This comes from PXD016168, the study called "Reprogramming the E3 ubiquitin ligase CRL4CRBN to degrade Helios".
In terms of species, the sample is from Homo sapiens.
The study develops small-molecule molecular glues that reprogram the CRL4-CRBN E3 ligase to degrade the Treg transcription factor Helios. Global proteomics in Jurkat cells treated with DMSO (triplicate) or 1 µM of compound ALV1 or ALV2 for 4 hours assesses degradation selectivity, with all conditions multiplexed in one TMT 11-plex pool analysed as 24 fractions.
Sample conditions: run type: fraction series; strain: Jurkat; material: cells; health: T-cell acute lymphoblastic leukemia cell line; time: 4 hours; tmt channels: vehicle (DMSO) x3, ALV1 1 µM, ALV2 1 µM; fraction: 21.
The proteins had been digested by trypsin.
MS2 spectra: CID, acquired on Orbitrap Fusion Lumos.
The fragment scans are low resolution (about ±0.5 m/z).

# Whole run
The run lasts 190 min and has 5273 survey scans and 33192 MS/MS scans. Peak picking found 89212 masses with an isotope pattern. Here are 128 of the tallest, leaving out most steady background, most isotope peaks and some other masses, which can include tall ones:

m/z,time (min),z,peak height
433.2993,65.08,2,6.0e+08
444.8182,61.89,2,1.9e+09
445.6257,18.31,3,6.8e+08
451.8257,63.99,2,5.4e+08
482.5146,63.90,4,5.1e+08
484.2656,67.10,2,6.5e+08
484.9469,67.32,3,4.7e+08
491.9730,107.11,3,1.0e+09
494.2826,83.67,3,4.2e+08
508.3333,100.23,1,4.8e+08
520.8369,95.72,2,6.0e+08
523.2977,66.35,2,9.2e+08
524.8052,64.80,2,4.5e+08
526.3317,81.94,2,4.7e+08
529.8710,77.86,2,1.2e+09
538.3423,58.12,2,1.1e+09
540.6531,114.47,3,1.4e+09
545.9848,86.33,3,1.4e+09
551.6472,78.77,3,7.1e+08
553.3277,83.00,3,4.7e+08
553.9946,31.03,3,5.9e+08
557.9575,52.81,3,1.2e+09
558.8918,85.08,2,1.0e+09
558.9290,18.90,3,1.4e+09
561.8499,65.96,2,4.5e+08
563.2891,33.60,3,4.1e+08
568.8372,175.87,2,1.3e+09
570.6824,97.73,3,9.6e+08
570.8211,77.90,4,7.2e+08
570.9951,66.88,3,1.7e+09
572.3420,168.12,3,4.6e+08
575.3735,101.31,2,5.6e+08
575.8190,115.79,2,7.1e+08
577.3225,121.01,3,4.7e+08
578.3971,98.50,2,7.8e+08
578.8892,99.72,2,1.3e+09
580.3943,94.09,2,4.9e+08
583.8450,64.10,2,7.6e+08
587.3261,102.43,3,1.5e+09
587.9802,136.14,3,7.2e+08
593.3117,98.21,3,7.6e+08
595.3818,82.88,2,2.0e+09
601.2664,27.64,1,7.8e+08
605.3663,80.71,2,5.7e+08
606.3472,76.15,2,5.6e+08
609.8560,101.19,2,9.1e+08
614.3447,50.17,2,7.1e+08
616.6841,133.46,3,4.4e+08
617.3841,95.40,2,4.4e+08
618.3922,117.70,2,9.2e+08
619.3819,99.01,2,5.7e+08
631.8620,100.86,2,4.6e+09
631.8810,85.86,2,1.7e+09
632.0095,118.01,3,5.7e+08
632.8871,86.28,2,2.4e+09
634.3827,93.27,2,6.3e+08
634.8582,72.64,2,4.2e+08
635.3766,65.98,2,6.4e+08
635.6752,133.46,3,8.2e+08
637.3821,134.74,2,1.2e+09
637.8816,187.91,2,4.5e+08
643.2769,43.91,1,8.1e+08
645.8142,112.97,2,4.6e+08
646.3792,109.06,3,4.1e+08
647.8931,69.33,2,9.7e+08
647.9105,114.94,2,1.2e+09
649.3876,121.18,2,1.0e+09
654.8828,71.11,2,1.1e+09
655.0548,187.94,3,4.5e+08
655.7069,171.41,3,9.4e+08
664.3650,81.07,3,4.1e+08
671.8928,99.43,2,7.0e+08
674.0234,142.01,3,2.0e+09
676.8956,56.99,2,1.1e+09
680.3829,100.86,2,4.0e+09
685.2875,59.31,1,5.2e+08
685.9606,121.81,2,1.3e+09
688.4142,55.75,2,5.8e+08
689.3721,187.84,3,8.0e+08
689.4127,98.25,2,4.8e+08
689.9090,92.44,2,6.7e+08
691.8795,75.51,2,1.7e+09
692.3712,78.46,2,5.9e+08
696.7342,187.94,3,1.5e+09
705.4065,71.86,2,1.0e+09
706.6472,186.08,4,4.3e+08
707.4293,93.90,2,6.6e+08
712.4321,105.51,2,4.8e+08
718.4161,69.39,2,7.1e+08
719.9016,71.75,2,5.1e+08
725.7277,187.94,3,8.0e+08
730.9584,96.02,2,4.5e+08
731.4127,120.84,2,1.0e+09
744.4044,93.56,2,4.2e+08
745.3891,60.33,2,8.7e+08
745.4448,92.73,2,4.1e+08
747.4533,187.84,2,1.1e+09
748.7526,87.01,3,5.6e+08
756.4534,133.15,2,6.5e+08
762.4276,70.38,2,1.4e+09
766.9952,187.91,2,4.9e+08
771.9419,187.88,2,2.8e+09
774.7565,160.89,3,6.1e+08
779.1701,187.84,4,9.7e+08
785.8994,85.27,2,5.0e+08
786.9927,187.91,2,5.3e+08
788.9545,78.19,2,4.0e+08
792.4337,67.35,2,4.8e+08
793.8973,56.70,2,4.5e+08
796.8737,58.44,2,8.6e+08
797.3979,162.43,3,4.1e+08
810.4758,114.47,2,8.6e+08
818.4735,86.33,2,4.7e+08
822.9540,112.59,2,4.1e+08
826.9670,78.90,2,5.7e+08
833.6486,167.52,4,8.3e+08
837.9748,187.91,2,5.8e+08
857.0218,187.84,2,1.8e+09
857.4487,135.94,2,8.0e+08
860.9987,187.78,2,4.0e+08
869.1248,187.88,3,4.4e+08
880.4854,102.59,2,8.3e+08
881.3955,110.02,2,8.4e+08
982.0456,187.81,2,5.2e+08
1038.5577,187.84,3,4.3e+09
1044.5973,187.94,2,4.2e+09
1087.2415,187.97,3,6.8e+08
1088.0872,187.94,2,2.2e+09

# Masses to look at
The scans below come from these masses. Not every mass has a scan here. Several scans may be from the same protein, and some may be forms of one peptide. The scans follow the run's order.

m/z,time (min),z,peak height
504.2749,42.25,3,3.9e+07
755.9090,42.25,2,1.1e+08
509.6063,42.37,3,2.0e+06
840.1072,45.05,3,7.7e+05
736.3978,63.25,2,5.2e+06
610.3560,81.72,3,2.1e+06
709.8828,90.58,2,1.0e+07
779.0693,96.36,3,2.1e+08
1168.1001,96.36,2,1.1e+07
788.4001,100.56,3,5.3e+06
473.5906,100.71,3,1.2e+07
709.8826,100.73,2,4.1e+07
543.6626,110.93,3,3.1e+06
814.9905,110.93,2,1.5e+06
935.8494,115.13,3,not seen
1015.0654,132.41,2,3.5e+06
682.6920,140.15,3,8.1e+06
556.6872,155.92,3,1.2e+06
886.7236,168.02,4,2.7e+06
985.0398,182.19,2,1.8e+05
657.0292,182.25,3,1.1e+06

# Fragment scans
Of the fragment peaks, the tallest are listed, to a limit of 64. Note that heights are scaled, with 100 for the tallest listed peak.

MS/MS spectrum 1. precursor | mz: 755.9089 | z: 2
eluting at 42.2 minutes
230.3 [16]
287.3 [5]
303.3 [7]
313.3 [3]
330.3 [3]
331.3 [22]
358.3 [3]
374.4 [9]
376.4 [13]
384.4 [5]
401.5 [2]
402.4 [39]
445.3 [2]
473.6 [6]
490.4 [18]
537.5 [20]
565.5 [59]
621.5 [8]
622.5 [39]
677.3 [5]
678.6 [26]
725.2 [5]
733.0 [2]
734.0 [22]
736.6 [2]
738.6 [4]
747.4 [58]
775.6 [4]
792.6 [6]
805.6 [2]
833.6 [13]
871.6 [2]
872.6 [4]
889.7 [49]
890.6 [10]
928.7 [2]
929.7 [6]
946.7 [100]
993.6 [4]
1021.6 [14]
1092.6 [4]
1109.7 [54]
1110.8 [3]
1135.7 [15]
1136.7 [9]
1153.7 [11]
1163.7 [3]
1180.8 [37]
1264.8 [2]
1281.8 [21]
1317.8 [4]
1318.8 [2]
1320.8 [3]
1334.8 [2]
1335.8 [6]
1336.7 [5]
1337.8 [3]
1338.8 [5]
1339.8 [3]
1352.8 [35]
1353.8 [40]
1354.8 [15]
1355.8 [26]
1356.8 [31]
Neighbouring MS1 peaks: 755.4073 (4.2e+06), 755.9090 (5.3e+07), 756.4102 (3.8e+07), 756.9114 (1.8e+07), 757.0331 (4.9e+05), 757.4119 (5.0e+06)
Candidates: {"[TMT6plex]-TAYGPNGMNK[TMT6plex]": "confident"}
Fragment annotation:
y1	376.4
y2	490.4
y3	621.5
y4	678.6
y5	792.6
y6	889.7
y6^2+	445.3
y7	946.7
y8	1109.7
y9	1180.8
b1	331.3
b2	402.4
b3	565.5
b4	622.5
b6	833.6
b8	1021.6
b9	1135.7
y1-H2O	358.3
y5-NH3	775.6
y6-H2O	871.6
y7-H2O	928.7
y7-NH3	929.7
y8-NH3	1092.6
y9-NH3	1163.7
b2-H2O	384.4
a1	303.3
a2	374.4
a3	537.5
a6	805.6
a8	993.6
p-H2O^2+	747.4
y8 M+1	1110.8
b9 M+1	1136.7

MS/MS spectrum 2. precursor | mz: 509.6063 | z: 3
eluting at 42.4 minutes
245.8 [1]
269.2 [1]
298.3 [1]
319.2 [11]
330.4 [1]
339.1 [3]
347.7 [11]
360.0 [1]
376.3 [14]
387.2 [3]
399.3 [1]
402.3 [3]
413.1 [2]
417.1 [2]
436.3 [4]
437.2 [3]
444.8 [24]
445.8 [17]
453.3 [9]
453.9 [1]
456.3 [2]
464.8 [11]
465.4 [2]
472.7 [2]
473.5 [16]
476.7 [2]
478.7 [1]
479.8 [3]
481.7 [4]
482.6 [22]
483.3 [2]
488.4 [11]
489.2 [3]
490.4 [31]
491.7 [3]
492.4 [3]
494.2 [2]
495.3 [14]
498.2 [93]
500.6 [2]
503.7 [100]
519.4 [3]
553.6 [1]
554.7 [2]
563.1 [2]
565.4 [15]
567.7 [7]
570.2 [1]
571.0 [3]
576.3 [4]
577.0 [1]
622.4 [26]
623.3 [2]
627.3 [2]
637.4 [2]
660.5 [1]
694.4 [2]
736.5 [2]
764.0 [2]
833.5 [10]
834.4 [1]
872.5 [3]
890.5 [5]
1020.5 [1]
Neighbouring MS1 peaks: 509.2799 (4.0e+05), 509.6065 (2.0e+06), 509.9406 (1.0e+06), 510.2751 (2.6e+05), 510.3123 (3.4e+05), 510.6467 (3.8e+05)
Against scan 1, the neutral mass is about 15.99 Da heavier. Recurring here: that scan's b2, b3, b4, b6, y1 and y2. Moved by the same mass, divided by the ion's charge: that scan's y3 to 637.4, y4 to 694.4, y6^2+ to 453.3.
Candidates: {"[TMT6plex]-TAYGPNGM[Oxidation]NK[TMT6plex]": "confident"}
Fragment annotation:
y1	376.3
y2	490.4
y3	637.4
y3^2+	319.2
y4	694.4
y4^2+	347.7
y6^2+	453.3
y7^2+	481.7
b2	402.3
b3	565.4
b4	622.4
b6	833.5
b7	890.5
b8^2+	519.4
b9^2+	576.3
b7-H2O	872.5
y7-NH3^2+ or y2-NH3	473.5
p-H2O^3+	503.7
b4 M+1	623.3
b6 M+1	834.4

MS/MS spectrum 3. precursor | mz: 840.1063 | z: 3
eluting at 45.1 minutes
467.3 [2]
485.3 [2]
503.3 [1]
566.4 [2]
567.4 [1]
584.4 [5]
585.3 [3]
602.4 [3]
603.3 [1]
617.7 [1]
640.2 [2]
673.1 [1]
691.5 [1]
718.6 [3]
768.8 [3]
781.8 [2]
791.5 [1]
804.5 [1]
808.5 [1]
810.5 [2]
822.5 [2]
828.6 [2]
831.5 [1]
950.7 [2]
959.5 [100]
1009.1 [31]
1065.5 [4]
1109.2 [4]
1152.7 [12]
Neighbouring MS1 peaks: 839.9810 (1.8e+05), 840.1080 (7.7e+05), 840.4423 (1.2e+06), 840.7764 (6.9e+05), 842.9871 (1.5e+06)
Candidates: {"SQSSIVPEEEQAANK[TMT6plex]GEEK[TMT6plex]": "fairly confident"}
Fragment annotation:
y10^2+	781.8
y13^2+	959.5
y15^2+	1065.5
y17^3+	768.8
b6	602.4
b5-H2O	485.3
b6-H2O	584.4
b6 M+1	603.3

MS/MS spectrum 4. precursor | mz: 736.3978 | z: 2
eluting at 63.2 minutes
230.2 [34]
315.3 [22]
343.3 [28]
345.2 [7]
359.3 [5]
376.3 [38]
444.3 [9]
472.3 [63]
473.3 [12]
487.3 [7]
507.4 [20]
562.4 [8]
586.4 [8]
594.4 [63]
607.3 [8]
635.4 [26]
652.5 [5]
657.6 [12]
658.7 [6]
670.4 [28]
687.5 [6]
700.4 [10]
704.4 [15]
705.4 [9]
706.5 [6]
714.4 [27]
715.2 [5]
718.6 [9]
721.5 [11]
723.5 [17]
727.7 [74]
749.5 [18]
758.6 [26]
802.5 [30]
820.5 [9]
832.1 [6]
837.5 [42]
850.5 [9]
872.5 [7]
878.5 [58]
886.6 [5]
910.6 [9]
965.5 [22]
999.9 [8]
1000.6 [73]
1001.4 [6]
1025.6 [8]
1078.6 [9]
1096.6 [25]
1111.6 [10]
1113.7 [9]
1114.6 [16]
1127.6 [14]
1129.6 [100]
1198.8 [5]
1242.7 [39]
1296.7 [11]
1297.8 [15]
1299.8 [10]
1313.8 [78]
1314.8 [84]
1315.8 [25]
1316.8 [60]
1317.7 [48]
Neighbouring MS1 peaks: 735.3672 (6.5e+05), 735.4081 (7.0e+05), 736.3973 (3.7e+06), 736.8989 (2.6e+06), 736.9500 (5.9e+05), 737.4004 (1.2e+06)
Candidates: {"[TMT6plex]-IEYNESMK[TMT6plex]": "confident"}
Fragment annotation:
y1	376.3
y2	507.4
y3	594.4
y4	723.5
y5	837.5
y6	1000.6
y7	1129.6
b1	343.3
b2	472.3
b3	635.4
b4	749.5
b5	878.5
b6	965.5
b7	1096.6
y1-NH3	359.3
y5-NH3	820.5
y7-H2O	1111.6
b7-H2O	1078.6
a1	315.3
a2	444.3
a3	607.3
a5	850.5
p-H2O^2+	727.7
b2 M+1	473.3
y6 M+1	1001.4

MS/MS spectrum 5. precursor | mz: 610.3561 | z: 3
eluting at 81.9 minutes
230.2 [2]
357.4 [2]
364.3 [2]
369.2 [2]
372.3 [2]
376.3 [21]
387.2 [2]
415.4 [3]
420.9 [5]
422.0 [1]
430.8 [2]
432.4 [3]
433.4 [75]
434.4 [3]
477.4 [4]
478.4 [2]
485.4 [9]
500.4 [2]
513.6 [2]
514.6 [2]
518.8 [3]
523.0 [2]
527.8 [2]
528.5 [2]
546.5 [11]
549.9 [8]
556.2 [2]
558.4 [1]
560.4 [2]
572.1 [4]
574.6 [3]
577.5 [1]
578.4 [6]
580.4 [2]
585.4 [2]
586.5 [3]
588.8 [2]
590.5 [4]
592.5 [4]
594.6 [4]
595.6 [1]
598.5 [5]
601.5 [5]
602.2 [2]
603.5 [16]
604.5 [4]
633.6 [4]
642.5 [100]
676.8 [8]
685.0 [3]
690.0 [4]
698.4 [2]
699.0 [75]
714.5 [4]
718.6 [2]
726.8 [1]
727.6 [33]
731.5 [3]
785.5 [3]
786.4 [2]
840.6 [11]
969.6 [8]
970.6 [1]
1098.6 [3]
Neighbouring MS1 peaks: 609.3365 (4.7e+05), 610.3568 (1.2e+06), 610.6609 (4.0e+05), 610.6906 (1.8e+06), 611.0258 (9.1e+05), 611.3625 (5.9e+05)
Candidates: {"[TMT6plex]-QQQILEEQGLGK[TMT6plex]": "confident"}
Fragment annotation:
y1	376.3
y2	433.4
y3	546.5
y4	603.5
y5	731.5
y6^2+	430.8
b5	840.6
b6	969.6
b6^2+	485.4
b7	1098.6
b7^2+	549.9
b9^2+	642.5
b10^2+	699.0
y2-H2O	415.4
y4-H2O	585.4
y5-NH3	714.5
b10-H2O^2+	690.0
b11^2+ or b4	727.6
y2 M+1	434.4
y4 M+1	604.5
b6 M+1	970.6

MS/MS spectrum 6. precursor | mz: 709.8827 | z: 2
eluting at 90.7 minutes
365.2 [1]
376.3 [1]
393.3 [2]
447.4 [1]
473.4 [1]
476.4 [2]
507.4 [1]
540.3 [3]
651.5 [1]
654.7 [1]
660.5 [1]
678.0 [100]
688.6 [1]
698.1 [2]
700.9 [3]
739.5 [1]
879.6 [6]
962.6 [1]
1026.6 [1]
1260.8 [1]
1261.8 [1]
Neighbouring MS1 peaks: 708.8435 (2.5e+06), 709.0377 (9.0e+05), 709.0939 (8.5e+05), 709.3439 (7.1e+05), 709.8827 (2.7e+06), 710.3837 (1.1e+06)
Candidates: {"[TMT6plex]-YM[Oxidation]PQFMK[TMT6plex]": "fairly confident"}
Fragment annotation:
y1	376.3
y2	507.4
y5	879.6
b1	393.3
b2	540.3
p-H2O^2+	700.9

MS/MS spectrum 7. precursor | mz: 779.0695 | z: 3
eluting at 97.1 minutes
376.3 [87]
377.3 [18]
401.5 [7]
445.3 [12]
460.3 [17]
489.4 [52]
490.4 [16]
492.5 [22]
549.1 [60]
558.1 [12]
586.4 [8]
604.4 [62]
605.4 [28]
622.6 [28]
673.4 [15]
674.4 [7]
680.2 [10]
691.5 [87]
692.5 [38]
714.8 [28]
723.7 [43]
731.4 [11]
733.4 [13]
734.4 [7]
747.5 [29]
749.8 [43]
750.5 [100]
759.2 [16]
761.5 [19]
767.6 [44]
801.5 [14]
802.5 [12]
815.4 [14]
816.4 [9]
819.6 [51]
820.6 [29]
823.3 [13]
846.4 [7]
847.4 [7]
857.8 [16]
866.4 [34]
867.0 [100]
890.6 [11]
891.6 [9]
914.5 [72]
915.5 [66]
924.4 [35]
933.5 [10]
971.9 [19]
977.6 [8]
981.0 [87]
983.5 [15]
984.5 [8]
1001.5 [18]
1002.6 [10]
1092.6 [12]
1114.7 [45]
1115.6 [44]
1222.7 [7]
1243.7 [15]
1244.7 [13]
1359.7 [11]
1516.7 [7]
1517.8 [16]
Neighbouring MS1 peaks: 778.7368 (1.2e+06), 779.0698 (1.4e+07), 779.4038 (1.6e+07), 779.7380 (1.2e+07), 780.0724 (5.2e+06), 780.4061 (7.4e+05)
Candidates: {"[TMT6plex]-TEPEEVSIEDSAQSDLK[TMT6plex]": "confident"}
Fragment annotation:
y1	376.3
y2	489.4
y3	604.4
y4	691.5
y5	819.6
y6	890.6
y7	977.6
y8	1092.6
b2	460.3
b5	815.4
b6	914.5
b7	1001.5
b8	1114.7
b8^2+	558.1
b9	1243.7
b9^2+	622.6
b10^2+	680.2
b11^2+	723.7
b12	1516.7
b12^2+	759.2
b13^2+	823.3
b14^2+	866.4
b15^2+	924.4
y3-H2O	586.4
y4-H2O	673.4
y5-H2O	801.5
y5-H2O^2+	401.5
b7-H2O	983.5
b8-H2O^2+	549.1
b12-H2O^2+	749.8
y1 M+1	377.3
y2 M+1	490.4
y3 M+1	605.4
y4-H2O M+1	674.4
y4 M+1	692.5
b5 M+1	816.4
y5 M+1	820.6
b7-H2O M+1	984.5
b7 M+1	1002.6
b9 M+1	1244.7

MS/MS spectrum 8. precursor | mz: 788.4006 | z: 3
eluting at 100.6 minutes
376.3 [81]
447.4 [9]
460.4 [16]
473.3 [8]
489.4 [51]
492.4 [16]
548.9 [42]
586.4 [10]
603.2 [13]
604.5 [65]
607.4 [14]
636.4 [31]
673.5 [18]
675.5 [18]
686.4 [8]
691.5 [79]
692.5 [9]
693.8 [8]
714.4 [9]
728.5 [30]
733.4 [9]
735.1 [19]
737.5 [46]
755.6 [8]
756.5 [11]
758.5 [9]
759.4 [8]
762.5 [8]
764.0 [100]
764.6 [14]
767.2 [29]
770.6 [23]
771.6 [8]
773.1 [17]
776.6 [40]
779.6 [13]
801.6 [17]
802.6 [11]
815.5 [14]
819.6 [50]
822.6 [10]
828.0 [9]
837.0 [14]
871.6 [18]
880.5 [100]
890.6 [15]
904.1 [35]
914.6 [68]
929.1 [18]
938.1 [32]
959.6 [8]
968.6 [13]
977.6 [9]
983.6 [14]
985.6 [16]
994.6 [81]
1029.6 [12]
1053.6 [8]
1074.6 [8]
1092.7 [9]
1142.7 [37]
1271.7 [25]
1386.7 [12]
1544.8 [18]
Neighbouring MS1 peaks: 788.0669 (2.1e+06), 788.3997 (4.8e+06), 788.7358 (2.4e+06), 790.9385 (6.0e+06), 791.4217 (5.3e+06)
Relative to scan 7, the neutral mass is about 27.99 Da heavier. Recurring here: scan 7's y1, y2, y3, y4, y5, y6, y7 and y8. Moved by the same mass, divided by the ion's charge: scan 7's b7 to 1029.6, b8 to 1142.7, b9 to 1271.7, b9^2+ to 636.4, b10^2+ to 693.8.
Candidates: {"[TMT6plex]-TEPEEVS[Formyl]IEDSAQSDLK[TMT6plex]": "fairly confident"}
Fragment annotation:
y1	376.3
y2	489.4
y3	604.5
y4	691.5
y5	819.6
y6	890.6
y7	977.6
y8	1092.7
y14^2+	904.1
b2	460.4
b4	686.4
b5	815.5
b6	914.6
b7	1029.6
b8	1142.7
b9	1271.7
b9^2+	636.4
b10	1386.7
b10^2+	693.8
b11^2+	737.5
b12	1544.8
b12^2+	773.1
b13^2+	837.0
b14^2+	880.5
b15^2+	938.1
b16^2+	994.6
y3-H2O	586.4
y4-H2O	673.5
y5-H2O	801.6
y7-H2O	959.6
b11-H2O^2+	728.5
b12-H2O^2+	764.0
b13-H2O^2+	828.0
b14-H2O^2+	871.6
b15-H2O^2+	929.1
b16-H2O^2+	985.6
y4 M+1	692.5

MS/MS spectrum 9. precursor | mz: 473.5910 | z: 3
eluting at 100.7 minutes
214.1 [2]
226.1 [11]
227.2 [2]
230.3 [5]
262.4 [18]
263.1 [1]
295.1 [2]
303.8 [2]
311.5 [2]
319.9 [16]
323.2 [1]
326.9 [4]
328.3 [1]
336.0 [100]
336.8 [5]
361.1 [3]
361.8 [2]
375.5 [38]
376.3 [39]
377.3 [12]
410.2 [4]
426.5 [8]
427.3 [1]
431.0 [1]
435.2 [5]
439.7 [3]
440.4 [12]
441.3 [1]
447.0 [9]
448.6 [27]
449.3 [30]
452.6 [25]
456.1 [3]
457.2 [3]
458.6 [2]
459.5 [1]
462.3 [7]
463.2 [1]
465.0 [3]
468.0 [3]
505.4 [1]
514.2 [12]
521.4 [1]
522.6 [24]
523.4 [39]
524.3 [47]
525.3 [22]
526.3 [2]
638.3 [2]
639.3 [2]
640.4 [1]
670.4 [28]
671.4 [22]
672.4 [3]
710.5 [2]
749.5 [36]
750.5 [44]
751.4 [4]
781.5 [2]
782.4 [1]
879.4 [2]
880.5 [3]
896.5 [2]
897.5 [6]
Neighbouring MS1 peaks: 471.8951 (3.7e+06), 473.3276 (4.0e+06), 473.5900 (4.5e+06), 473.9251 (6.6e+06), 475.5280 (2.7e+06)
Candidates: {"[TMT6plex]-YMPQFM[Oxidation]K[TMT6plex]": "confident"}
Fragment annotation:
y1	376.3
y2	523.4
y2^2+	262.4
y3	670.4
y3^2+	336.0
y6^2+	514.2
b2	524.3
b4	749.5
b4^2+	375.5
b5	896.5
b6^2+	522.6
y5^2+ or b5^2+	448.6
y1 M+1	377.3
b2 M+1	525.3

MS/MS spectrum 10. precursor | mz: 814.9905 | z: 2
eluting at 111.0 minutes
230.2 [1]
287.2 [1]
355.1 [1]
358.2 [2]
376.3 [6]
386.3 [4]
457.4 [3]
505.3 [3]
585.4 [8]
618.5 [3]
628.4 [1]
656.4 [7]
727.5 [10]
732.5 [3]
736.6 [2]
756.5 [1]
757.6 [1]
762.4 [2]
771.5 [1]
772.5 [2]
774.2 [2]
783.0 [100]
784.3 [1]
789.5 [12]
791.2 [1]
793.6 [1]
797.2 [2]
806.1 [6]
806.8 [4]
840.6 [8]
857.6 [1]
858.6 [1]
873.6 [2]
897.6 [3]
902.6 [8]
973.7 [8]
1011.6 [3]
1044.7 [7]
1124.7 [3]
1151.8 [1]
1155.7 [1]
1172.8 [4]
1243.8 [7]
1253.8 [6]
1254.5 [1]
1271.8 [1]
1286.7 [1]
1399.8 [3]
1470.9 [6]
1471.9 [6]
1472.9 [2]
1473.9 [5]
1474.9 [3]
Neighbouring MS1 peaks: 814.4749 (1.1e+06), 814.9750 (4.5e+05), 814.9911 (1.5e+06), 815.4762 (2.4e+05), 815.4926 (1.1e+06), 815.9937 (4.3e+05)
Candidates: {"[TMT6plex]-GVAQAALGNLEK[TMT6plex]": "confident"}
Fragment annotation:
y1	376.3
y2	505.3
y3	618.5
y4	732.5
y5	789.5
y6	902.6
y7	973.7
y8	1044.7
y9	1172.8
y10	1243.8
b1	287.2
b2	386.3
b3	457.4
b4	585.4
b5	656.4
b6	727.5
b7	840.6
b8	897.6
b9	1011.6
b10	1124.7
b11	1253.8
p-H2O^2+	806.1

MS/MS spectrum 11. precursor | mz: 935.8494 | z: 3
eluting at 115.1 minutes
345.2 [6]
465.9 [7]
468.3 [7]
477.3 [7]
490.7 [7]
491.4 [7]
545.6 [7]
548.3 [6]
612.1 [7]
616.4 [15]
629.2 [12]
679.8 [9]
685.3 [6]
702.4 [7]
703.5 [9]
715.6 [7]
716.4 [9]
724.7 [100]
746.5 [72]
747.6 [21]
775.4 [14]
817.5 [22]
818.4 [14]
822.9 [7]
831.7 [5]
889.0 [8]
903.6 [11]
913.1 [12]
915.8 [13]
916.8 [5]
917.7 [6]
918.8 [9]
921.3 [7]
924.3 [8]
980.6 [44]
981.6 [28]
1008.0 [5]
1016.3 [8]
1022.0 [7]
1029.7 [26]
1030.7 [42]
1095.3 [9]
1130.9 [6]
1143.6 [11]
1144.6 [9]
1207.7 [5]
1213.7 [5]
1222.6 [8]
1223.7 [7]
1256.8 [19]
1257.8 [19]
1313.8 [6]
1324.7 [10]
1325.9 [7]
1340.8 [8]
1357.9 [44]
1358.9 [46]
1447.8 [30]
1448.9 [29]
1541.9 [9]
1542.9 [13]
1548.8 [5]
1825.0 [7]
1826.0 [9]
Candidates: {"[TMT6plex]-DSLASNIVNLTPQNQPHPTATK[TMT6plex] as its M+1 isotope": "leaning", "[TMT6plex]-DSLASNIVN[Deamidated]LTPQNQPHPTATK[TMT6plex]": "doubtful", "[TMT6plex]-DSLASNIVNLTPQN[Deamidated]QPHPTATK[TMT6plex]": "doubtful", "[TMT6plex]-DSLASNIVNLTPQNQ[Deamidated]PHPTATK[TMT6plex]": "doubtful"}
Fragment annotation for the first candidate:
y2	477.3
y3	548.3
y5	746.5
y7	980.6
y9	1222.6
y9^2+	612.1
y11	1447.8
y11^2+	724.7
y12	1548.8
y12^2+	775.4
y13^2+	831.7
y18^2+	1095.3
y19^2+	1130.9
b1	345.2
b4	616.4
b5	703.5
b6	817.5
b7^2+	465.9
b8	1029.7
b9	1143.6
b10	1256.8
b10^2+	629.2
b11	1357.9
b11^2+	679.8
b15	1825.0
b15^2+	913.1
y11-H2O^2+	715.6
b5-H2O	685.3
b11-NH3	1340.8
y5 M+1	747.6
b6 M+1	818.4
y7 M+1	981.6
b9 M+1	1144.6
y9 M+1	1223.7
b10 M+1	1257.8
b11 M+1	1358.9
y11 M+1	1448.9
b15 M+1	1826.0

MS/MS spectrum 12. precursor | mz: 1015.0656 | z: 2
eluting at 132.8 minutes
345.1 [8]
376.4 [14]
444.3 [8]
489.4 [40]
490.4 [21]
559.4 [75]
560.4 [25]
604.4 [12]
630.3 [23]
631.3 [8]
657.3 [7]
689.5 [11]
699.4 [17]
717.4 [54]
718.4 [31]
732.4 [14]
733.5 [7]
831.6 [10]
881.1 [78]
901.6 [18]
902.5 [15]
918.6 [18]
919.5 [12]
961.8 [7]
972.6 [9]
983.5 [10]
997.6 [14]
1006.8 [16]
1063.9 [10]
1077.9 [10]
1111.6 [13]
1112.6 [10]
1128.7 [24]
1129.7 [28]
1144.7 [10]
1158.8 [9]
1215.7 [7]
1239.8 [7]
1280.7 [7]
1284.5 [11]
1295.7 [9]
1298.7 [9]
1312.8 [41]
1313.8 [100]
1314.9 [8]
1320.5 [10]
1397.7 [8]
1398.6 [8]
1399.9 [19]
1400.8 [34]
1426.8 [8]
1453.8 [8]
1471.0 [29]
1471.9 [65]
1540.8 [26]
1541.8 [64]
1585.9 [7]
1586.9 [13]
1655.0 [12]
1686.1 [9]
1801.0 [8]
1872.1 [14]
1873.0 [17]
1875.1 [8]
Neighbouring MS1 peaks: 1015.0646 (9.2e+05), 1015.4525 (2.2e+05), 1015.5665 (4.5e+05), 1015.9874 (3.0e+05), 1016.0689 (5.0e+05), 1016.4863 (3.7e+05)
Candidates: {"[TMT6plex]-DVDASPSPLSVQDLK[TMT6plex]": "confident"}
Fragment annotation:
y1	376.4
y2	489.4
y3	604.4
y4	732.4
y5	831.6
y6	918.6
y8	1128.7
y9	1215.7
y10	1312.8
y10^2+	657.3
y11	1399.9
y12	1471.0
y13	1585.9
b1	345.1
b2	444.3
b3	559.4
b4	630.3
b5	717.4
b9	1111.6
b13	1540.8
y10-NH3	1295.7
y12-NH3	1453.8
b5-H2O	699.4
b11-NH3	1280.7
a5	689.5
y6-NH3 or b7	901.6
b3 M+1	560.4
b4 M+1	631.3
b5 M+1	718.4
y4 M+1	733.5
y6 M+1	919.5
b9 M+1	1112.6

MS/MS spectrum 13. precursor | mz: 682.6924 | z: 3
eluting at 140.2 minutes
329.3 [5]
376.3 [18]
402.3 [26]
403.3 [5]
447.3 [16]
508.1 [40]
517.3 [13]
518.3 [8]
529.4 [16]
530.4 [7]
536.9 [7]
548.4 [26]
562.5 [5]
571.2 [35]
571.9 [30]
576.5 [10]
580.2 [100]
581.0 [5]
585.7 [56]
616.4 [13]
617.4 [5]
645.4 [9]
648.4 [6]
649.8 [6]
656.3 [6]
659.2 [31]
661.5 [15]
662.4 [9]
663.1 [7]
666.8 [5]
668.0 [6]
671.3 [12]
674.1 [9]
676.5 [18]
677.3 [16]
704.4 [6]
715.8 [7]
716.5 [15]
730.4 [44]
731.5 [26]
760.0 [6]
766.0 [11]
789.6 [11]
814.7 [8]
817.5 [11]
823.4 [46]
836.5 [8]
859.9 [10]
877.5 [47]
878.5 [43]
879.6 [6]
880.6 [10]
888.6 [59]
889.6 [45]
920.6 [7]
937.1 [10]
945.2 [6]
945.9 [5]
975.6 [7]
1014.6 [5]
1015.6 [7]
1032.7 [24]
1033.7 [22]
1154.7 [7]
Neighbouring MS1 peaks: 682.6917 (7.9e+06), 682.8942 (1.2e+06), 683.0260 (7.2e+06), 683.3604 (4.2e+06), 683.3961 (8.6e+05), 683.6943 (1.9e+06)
Candidates: {"[TMT6plex]-VSIFPDSGHFNVDNIR": "confident"}
Fragment annotation:
y3	402.3
y4	517.3
y5	616.4
y6	730.4
y7	877.5
y8^2+	508.1
y10^2+	580.2
b1	329.3
b3	529.4
b4	676.5
b6	888.6
b7	975.6
b8	1032.7
b9^2+	585.7
b10^2+	659.2
b9-H2O^2+	576.5
y3 M+1	403.3
b3 M+1	530.4
y5 M+1	617.4
y6 M+1	731.5

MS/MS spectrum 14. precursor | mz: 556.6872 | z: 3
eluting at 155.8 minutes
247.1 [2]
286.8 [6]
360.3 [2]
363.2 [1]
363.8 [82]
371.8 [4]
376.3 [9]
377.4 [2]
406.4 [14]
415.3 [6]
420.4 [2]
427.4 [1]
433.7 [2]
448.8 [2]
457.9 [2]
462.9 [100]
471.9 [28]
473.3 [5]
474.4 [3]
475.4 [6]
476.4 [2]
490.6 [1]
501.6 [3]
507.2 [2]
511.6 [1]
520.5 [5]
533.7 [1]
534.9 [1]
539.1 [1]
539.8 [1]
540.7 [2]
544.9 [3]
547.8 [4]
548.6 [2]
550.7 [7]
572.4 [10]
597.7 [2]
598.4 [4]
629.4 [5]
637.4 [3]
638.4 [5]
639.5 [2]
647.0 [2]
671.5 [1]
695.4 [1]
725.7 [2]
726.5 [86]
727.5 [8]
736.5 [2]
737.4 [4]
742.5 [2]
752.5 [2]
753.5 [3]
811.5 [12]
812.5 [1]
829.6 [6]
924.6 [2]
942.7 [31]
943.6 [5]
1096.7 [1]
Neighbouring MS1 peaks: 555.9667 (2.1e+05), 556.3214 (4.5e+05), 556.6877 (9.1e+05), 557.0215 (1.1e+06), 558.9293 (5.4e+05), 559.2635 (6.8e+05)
Candidates: {"[TMT6plex]-TGLGLASLPGPVK[TMT6plex]": "confident"}
Fragment annotation:
y1	376.3
y2	475.4
y3	572.4
y3^2+	286.8
y4	629.4
y5	726.5
y5^2+	363.8
y6^2+	420.4
b6	742.5
b6^2+	371.8
b7	829.6
b7^2+	415.3
b8	942.7
b8^2+	471.9
b9^2+	520.5
b10	1096.7
b7-H2O	811.5
b7-H2O^2+	406.4
b8-H2O^2+	462.9
a3	473.3
y1 M+1	377.4
y2 M+1	476.4
y5 M+1	727.5
b7-H2O M+1	812.5
b8 M+1	943.6

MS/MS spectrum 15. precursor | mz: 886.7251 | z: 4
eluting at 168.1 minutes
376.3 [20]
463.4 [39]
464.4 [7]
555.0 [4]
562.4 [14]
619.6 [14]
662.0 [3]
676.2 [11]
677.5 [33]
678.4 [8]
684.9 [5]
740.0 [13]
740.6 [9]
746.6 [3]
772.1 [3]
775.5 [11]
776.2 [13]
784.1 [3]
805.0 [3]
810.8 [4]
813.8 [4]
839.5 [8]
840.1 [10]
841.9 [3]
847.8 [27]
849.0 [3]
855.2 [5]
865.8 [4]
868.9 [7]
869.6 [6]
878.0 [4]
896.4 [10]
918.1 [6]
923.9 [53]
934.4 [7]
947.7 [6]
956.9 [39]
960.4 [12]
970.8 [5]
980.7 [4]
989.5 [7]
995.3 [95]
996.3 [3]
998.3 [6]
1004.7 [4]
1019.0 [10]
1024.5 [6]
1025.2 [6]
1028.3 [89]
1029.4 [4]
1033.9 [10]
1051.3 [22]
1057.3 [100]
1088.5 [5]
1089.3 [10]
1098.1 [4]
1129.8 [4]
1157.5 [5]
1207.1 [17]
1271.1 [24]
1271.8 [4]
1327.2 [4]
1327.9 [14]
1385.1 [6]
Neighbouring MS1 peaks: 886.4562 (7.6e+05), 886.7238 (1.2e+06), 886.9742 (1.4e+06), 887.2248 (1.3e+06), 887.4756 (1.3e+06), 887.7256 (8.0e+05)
Candidates: {"[TMT6plex]-LHEEEIQELQAQIQEQHVQIDVDVSK[TMT6plex]": "confident"}
Fragment annotation:
y1	376.3
y2	463.4
y3	562.4
y4	677.5
y7	1004.7
y15^2+	998.3
y16^2+	1033.9
b6	980.7
b7^2+	555.0
b8^2+	619.6
b9^2+	676.2
b10^2+	740.0
b11^2+	775.5
b13^2+	896.4
b14^2+	960.4
b18^2+	1207.1
b19^2+	1271.1
b19^3+	847.8
b20^2+	1327.2
b21^3+	923.9
b22^3+	956.9
b23^3+	995.3
b24^3+	1028.3
b25^3+	1057.3
b12^2+ or a5	839.5
y2 M+1	464.4
y4 M+1	678.4

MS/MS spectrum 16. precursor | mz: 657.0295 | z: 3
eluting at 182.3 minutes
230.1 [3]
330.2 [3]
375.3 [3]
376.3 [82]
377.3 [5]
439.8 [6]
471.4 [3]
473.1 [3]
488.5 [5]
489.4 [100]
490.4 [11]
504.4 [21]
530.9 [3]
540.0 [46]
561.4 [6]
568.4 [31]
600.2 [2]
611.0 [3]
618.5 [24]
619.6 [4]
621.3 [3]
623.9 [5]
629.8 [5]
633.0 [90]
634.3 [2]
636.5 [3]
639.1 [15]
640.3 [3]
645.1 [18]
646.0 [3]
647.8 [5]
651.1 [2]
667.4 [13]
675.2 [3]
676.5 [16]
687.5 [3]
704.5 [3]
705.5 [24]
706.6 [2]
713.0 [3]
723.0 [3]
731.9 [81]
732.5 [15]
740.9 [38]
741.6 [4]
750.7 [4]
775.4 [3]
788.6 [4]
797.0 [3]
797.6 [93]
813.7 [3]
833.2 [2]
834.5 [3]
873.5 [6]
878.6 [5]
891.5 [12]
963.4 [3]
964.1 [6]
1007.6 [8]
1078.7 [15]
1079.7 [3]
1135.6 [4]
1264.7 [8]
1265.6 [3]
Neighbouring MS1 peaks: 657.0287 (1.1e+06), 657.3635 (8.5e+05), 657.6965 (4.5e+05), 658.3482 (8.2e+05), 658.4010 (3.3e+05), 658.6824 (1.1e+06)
Candidates: {"[TMT6plex]-FLAGLM[Oxidation]EAGESELK[TMT6plex]": "confident"}
Fragment annotation:
y1	376.3
y2	489.4
y4	705.5
y5	834.5
y6	891.5
y13^2+	797.0
b3	561.4
b6	878.6
b7	1007.6
b7^2+	504.4
b8	1078.7
b8^2+	540.0
b9	1135.6
b9^2+	568.4
b10	1264.7
b10^2+	633.0
y2-H2O	471.4
y4-H2O	687.5
y6-H2O	873.5
b8-H2O^2+	530.9
b10-H2O^2+	623.9
y3 or b4	618.5
b11-H2O^2+ or y10-H2O^2+	667.4
y10^2+ or b11^2+	676.5
y4 M+1	706.6
b8 M+1	1079.7
b10 M+1	1265.6

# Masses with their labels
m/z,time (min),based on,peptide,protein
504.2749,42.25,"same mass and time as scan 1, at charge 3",[TMT6plex]-TAYGPNGMNK[TMT6plex],CCT8
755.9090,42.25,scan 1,[TMT6plex]-TAYGPNGMNK[TMT6plex],CCT8
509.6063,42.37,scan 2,[TMT6plex]-TAYGPNGM[Oxidation]NK[TMT6plex],CCT8
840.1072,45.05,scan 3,SQSSIVPEEEQAANK[TMT6plex]GEEK[TMT6plex],SMARCE1
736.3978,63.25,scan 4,[TMT6plex]-IEYNESMK[TMT6plex],SMARCE1
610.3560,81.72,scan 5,[TMT6plex]-QQQILEEQGLGK[TMT6plex],CAMSAP1
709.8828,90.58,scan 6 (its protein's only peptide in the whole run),[TMT6plex]-YM[Oxidation]PQFMK[TMT6plex],REXO2 (rests on one peptide)
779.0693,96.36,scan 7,[TMT6plex]-TEPEEVSIEDSAQSDLK[TMT6plex],IFI16
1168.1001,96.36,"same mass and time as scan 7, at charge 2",[TMT6plex]-TEPEEVSIEDSAQSDLK[TMT6plex],IFI16
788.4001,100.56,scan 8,[TMT6plex]-TEPEEVS[Formyl]IEDSAQSDLK[TMT6plex],IFI16
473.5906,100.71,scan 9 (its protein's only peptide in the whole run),[TMT6plex]-YMPQFM[Oxidation]K[TMT6plex],REXO2 (rests on one peptide)
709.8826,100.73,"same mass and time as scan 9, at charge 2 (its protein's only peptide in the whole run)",[TMT6plex]-YMPQFM[Oxidation]K[TMT6plex],REXO2 (rests on one peptide)
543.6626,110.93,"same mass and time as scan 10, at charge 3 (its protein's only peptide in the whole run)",[TMT6plex]-GVAQAALGNLEK[TMT6plex],FKBPL (rests on one peptide)
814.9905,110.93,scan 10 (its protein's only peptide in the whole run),[TMT6plex]-GVAQAALGNLEK[TMT6plex],FKBPL (rests on one peptide)
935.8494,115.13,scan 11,[TMT6plex]-DSLASNIVNLTPQNQPHPTATK[TMT6plex] as its M+1 isotope (uncertain),CAMSAP1
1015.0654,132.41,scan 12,[TMT6plex]-DVDASPSPLSVQDLK[TMT6plex],SUGP1
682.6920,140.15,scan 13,[TMT6plex]-VSIFPDSGHFNVDNIR,CCT8
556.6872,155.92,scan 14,[TMT6plex]-TGLGLASLPGPVK[TMT6plex],SUGP1
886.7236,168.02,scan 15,[TMT6plex]-LHEEEIQELQAQIQEQHVQIDVDVSK[TMT6plex],VIM
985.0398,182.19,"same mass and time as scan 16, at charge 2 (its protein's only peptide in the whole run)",[TMT6plex]-FLAGLM[Oxidation]EAGESELK[TMT6plex],CD1E (rests on one peptide)
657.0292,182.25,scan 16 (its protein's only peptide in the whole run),[TMT6plex]-FLAGLM[Oxidation]EAGESELK[TMT6plex],CD1E (rests on one peptide)

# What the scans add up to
- Scans 1, 2 and 13: 2 peptides of T-complex protein 1 subunit theta (CCT8, P50990). These scans cover residues 45-54 and 188-203 of its 548 residues.
- Scans 3 and 4: 2 peptides of SWI/SNF-related matrix-associated actin-dependent regulator of chromatin subfamily E member 1 (SMARCE1, Q969G3). These scans cover residues 124-131 and 314-332 of its 411 residues.
- Scans 5 and 11: 2 peptides of Calmodulin-regulated spectrin-associated protein 1 (CAMSAP1, Q5T5Y3). These scans cover residues 502-523 and 1349-1360 of its 1602 residues.
- Scans 12 and 14: 2 peptides of SURP and G-patch domain-containing protein 1 (SUGP1, Q8IWZ8). These scans cover residues 132-144 and 405-419 of its 645 residues.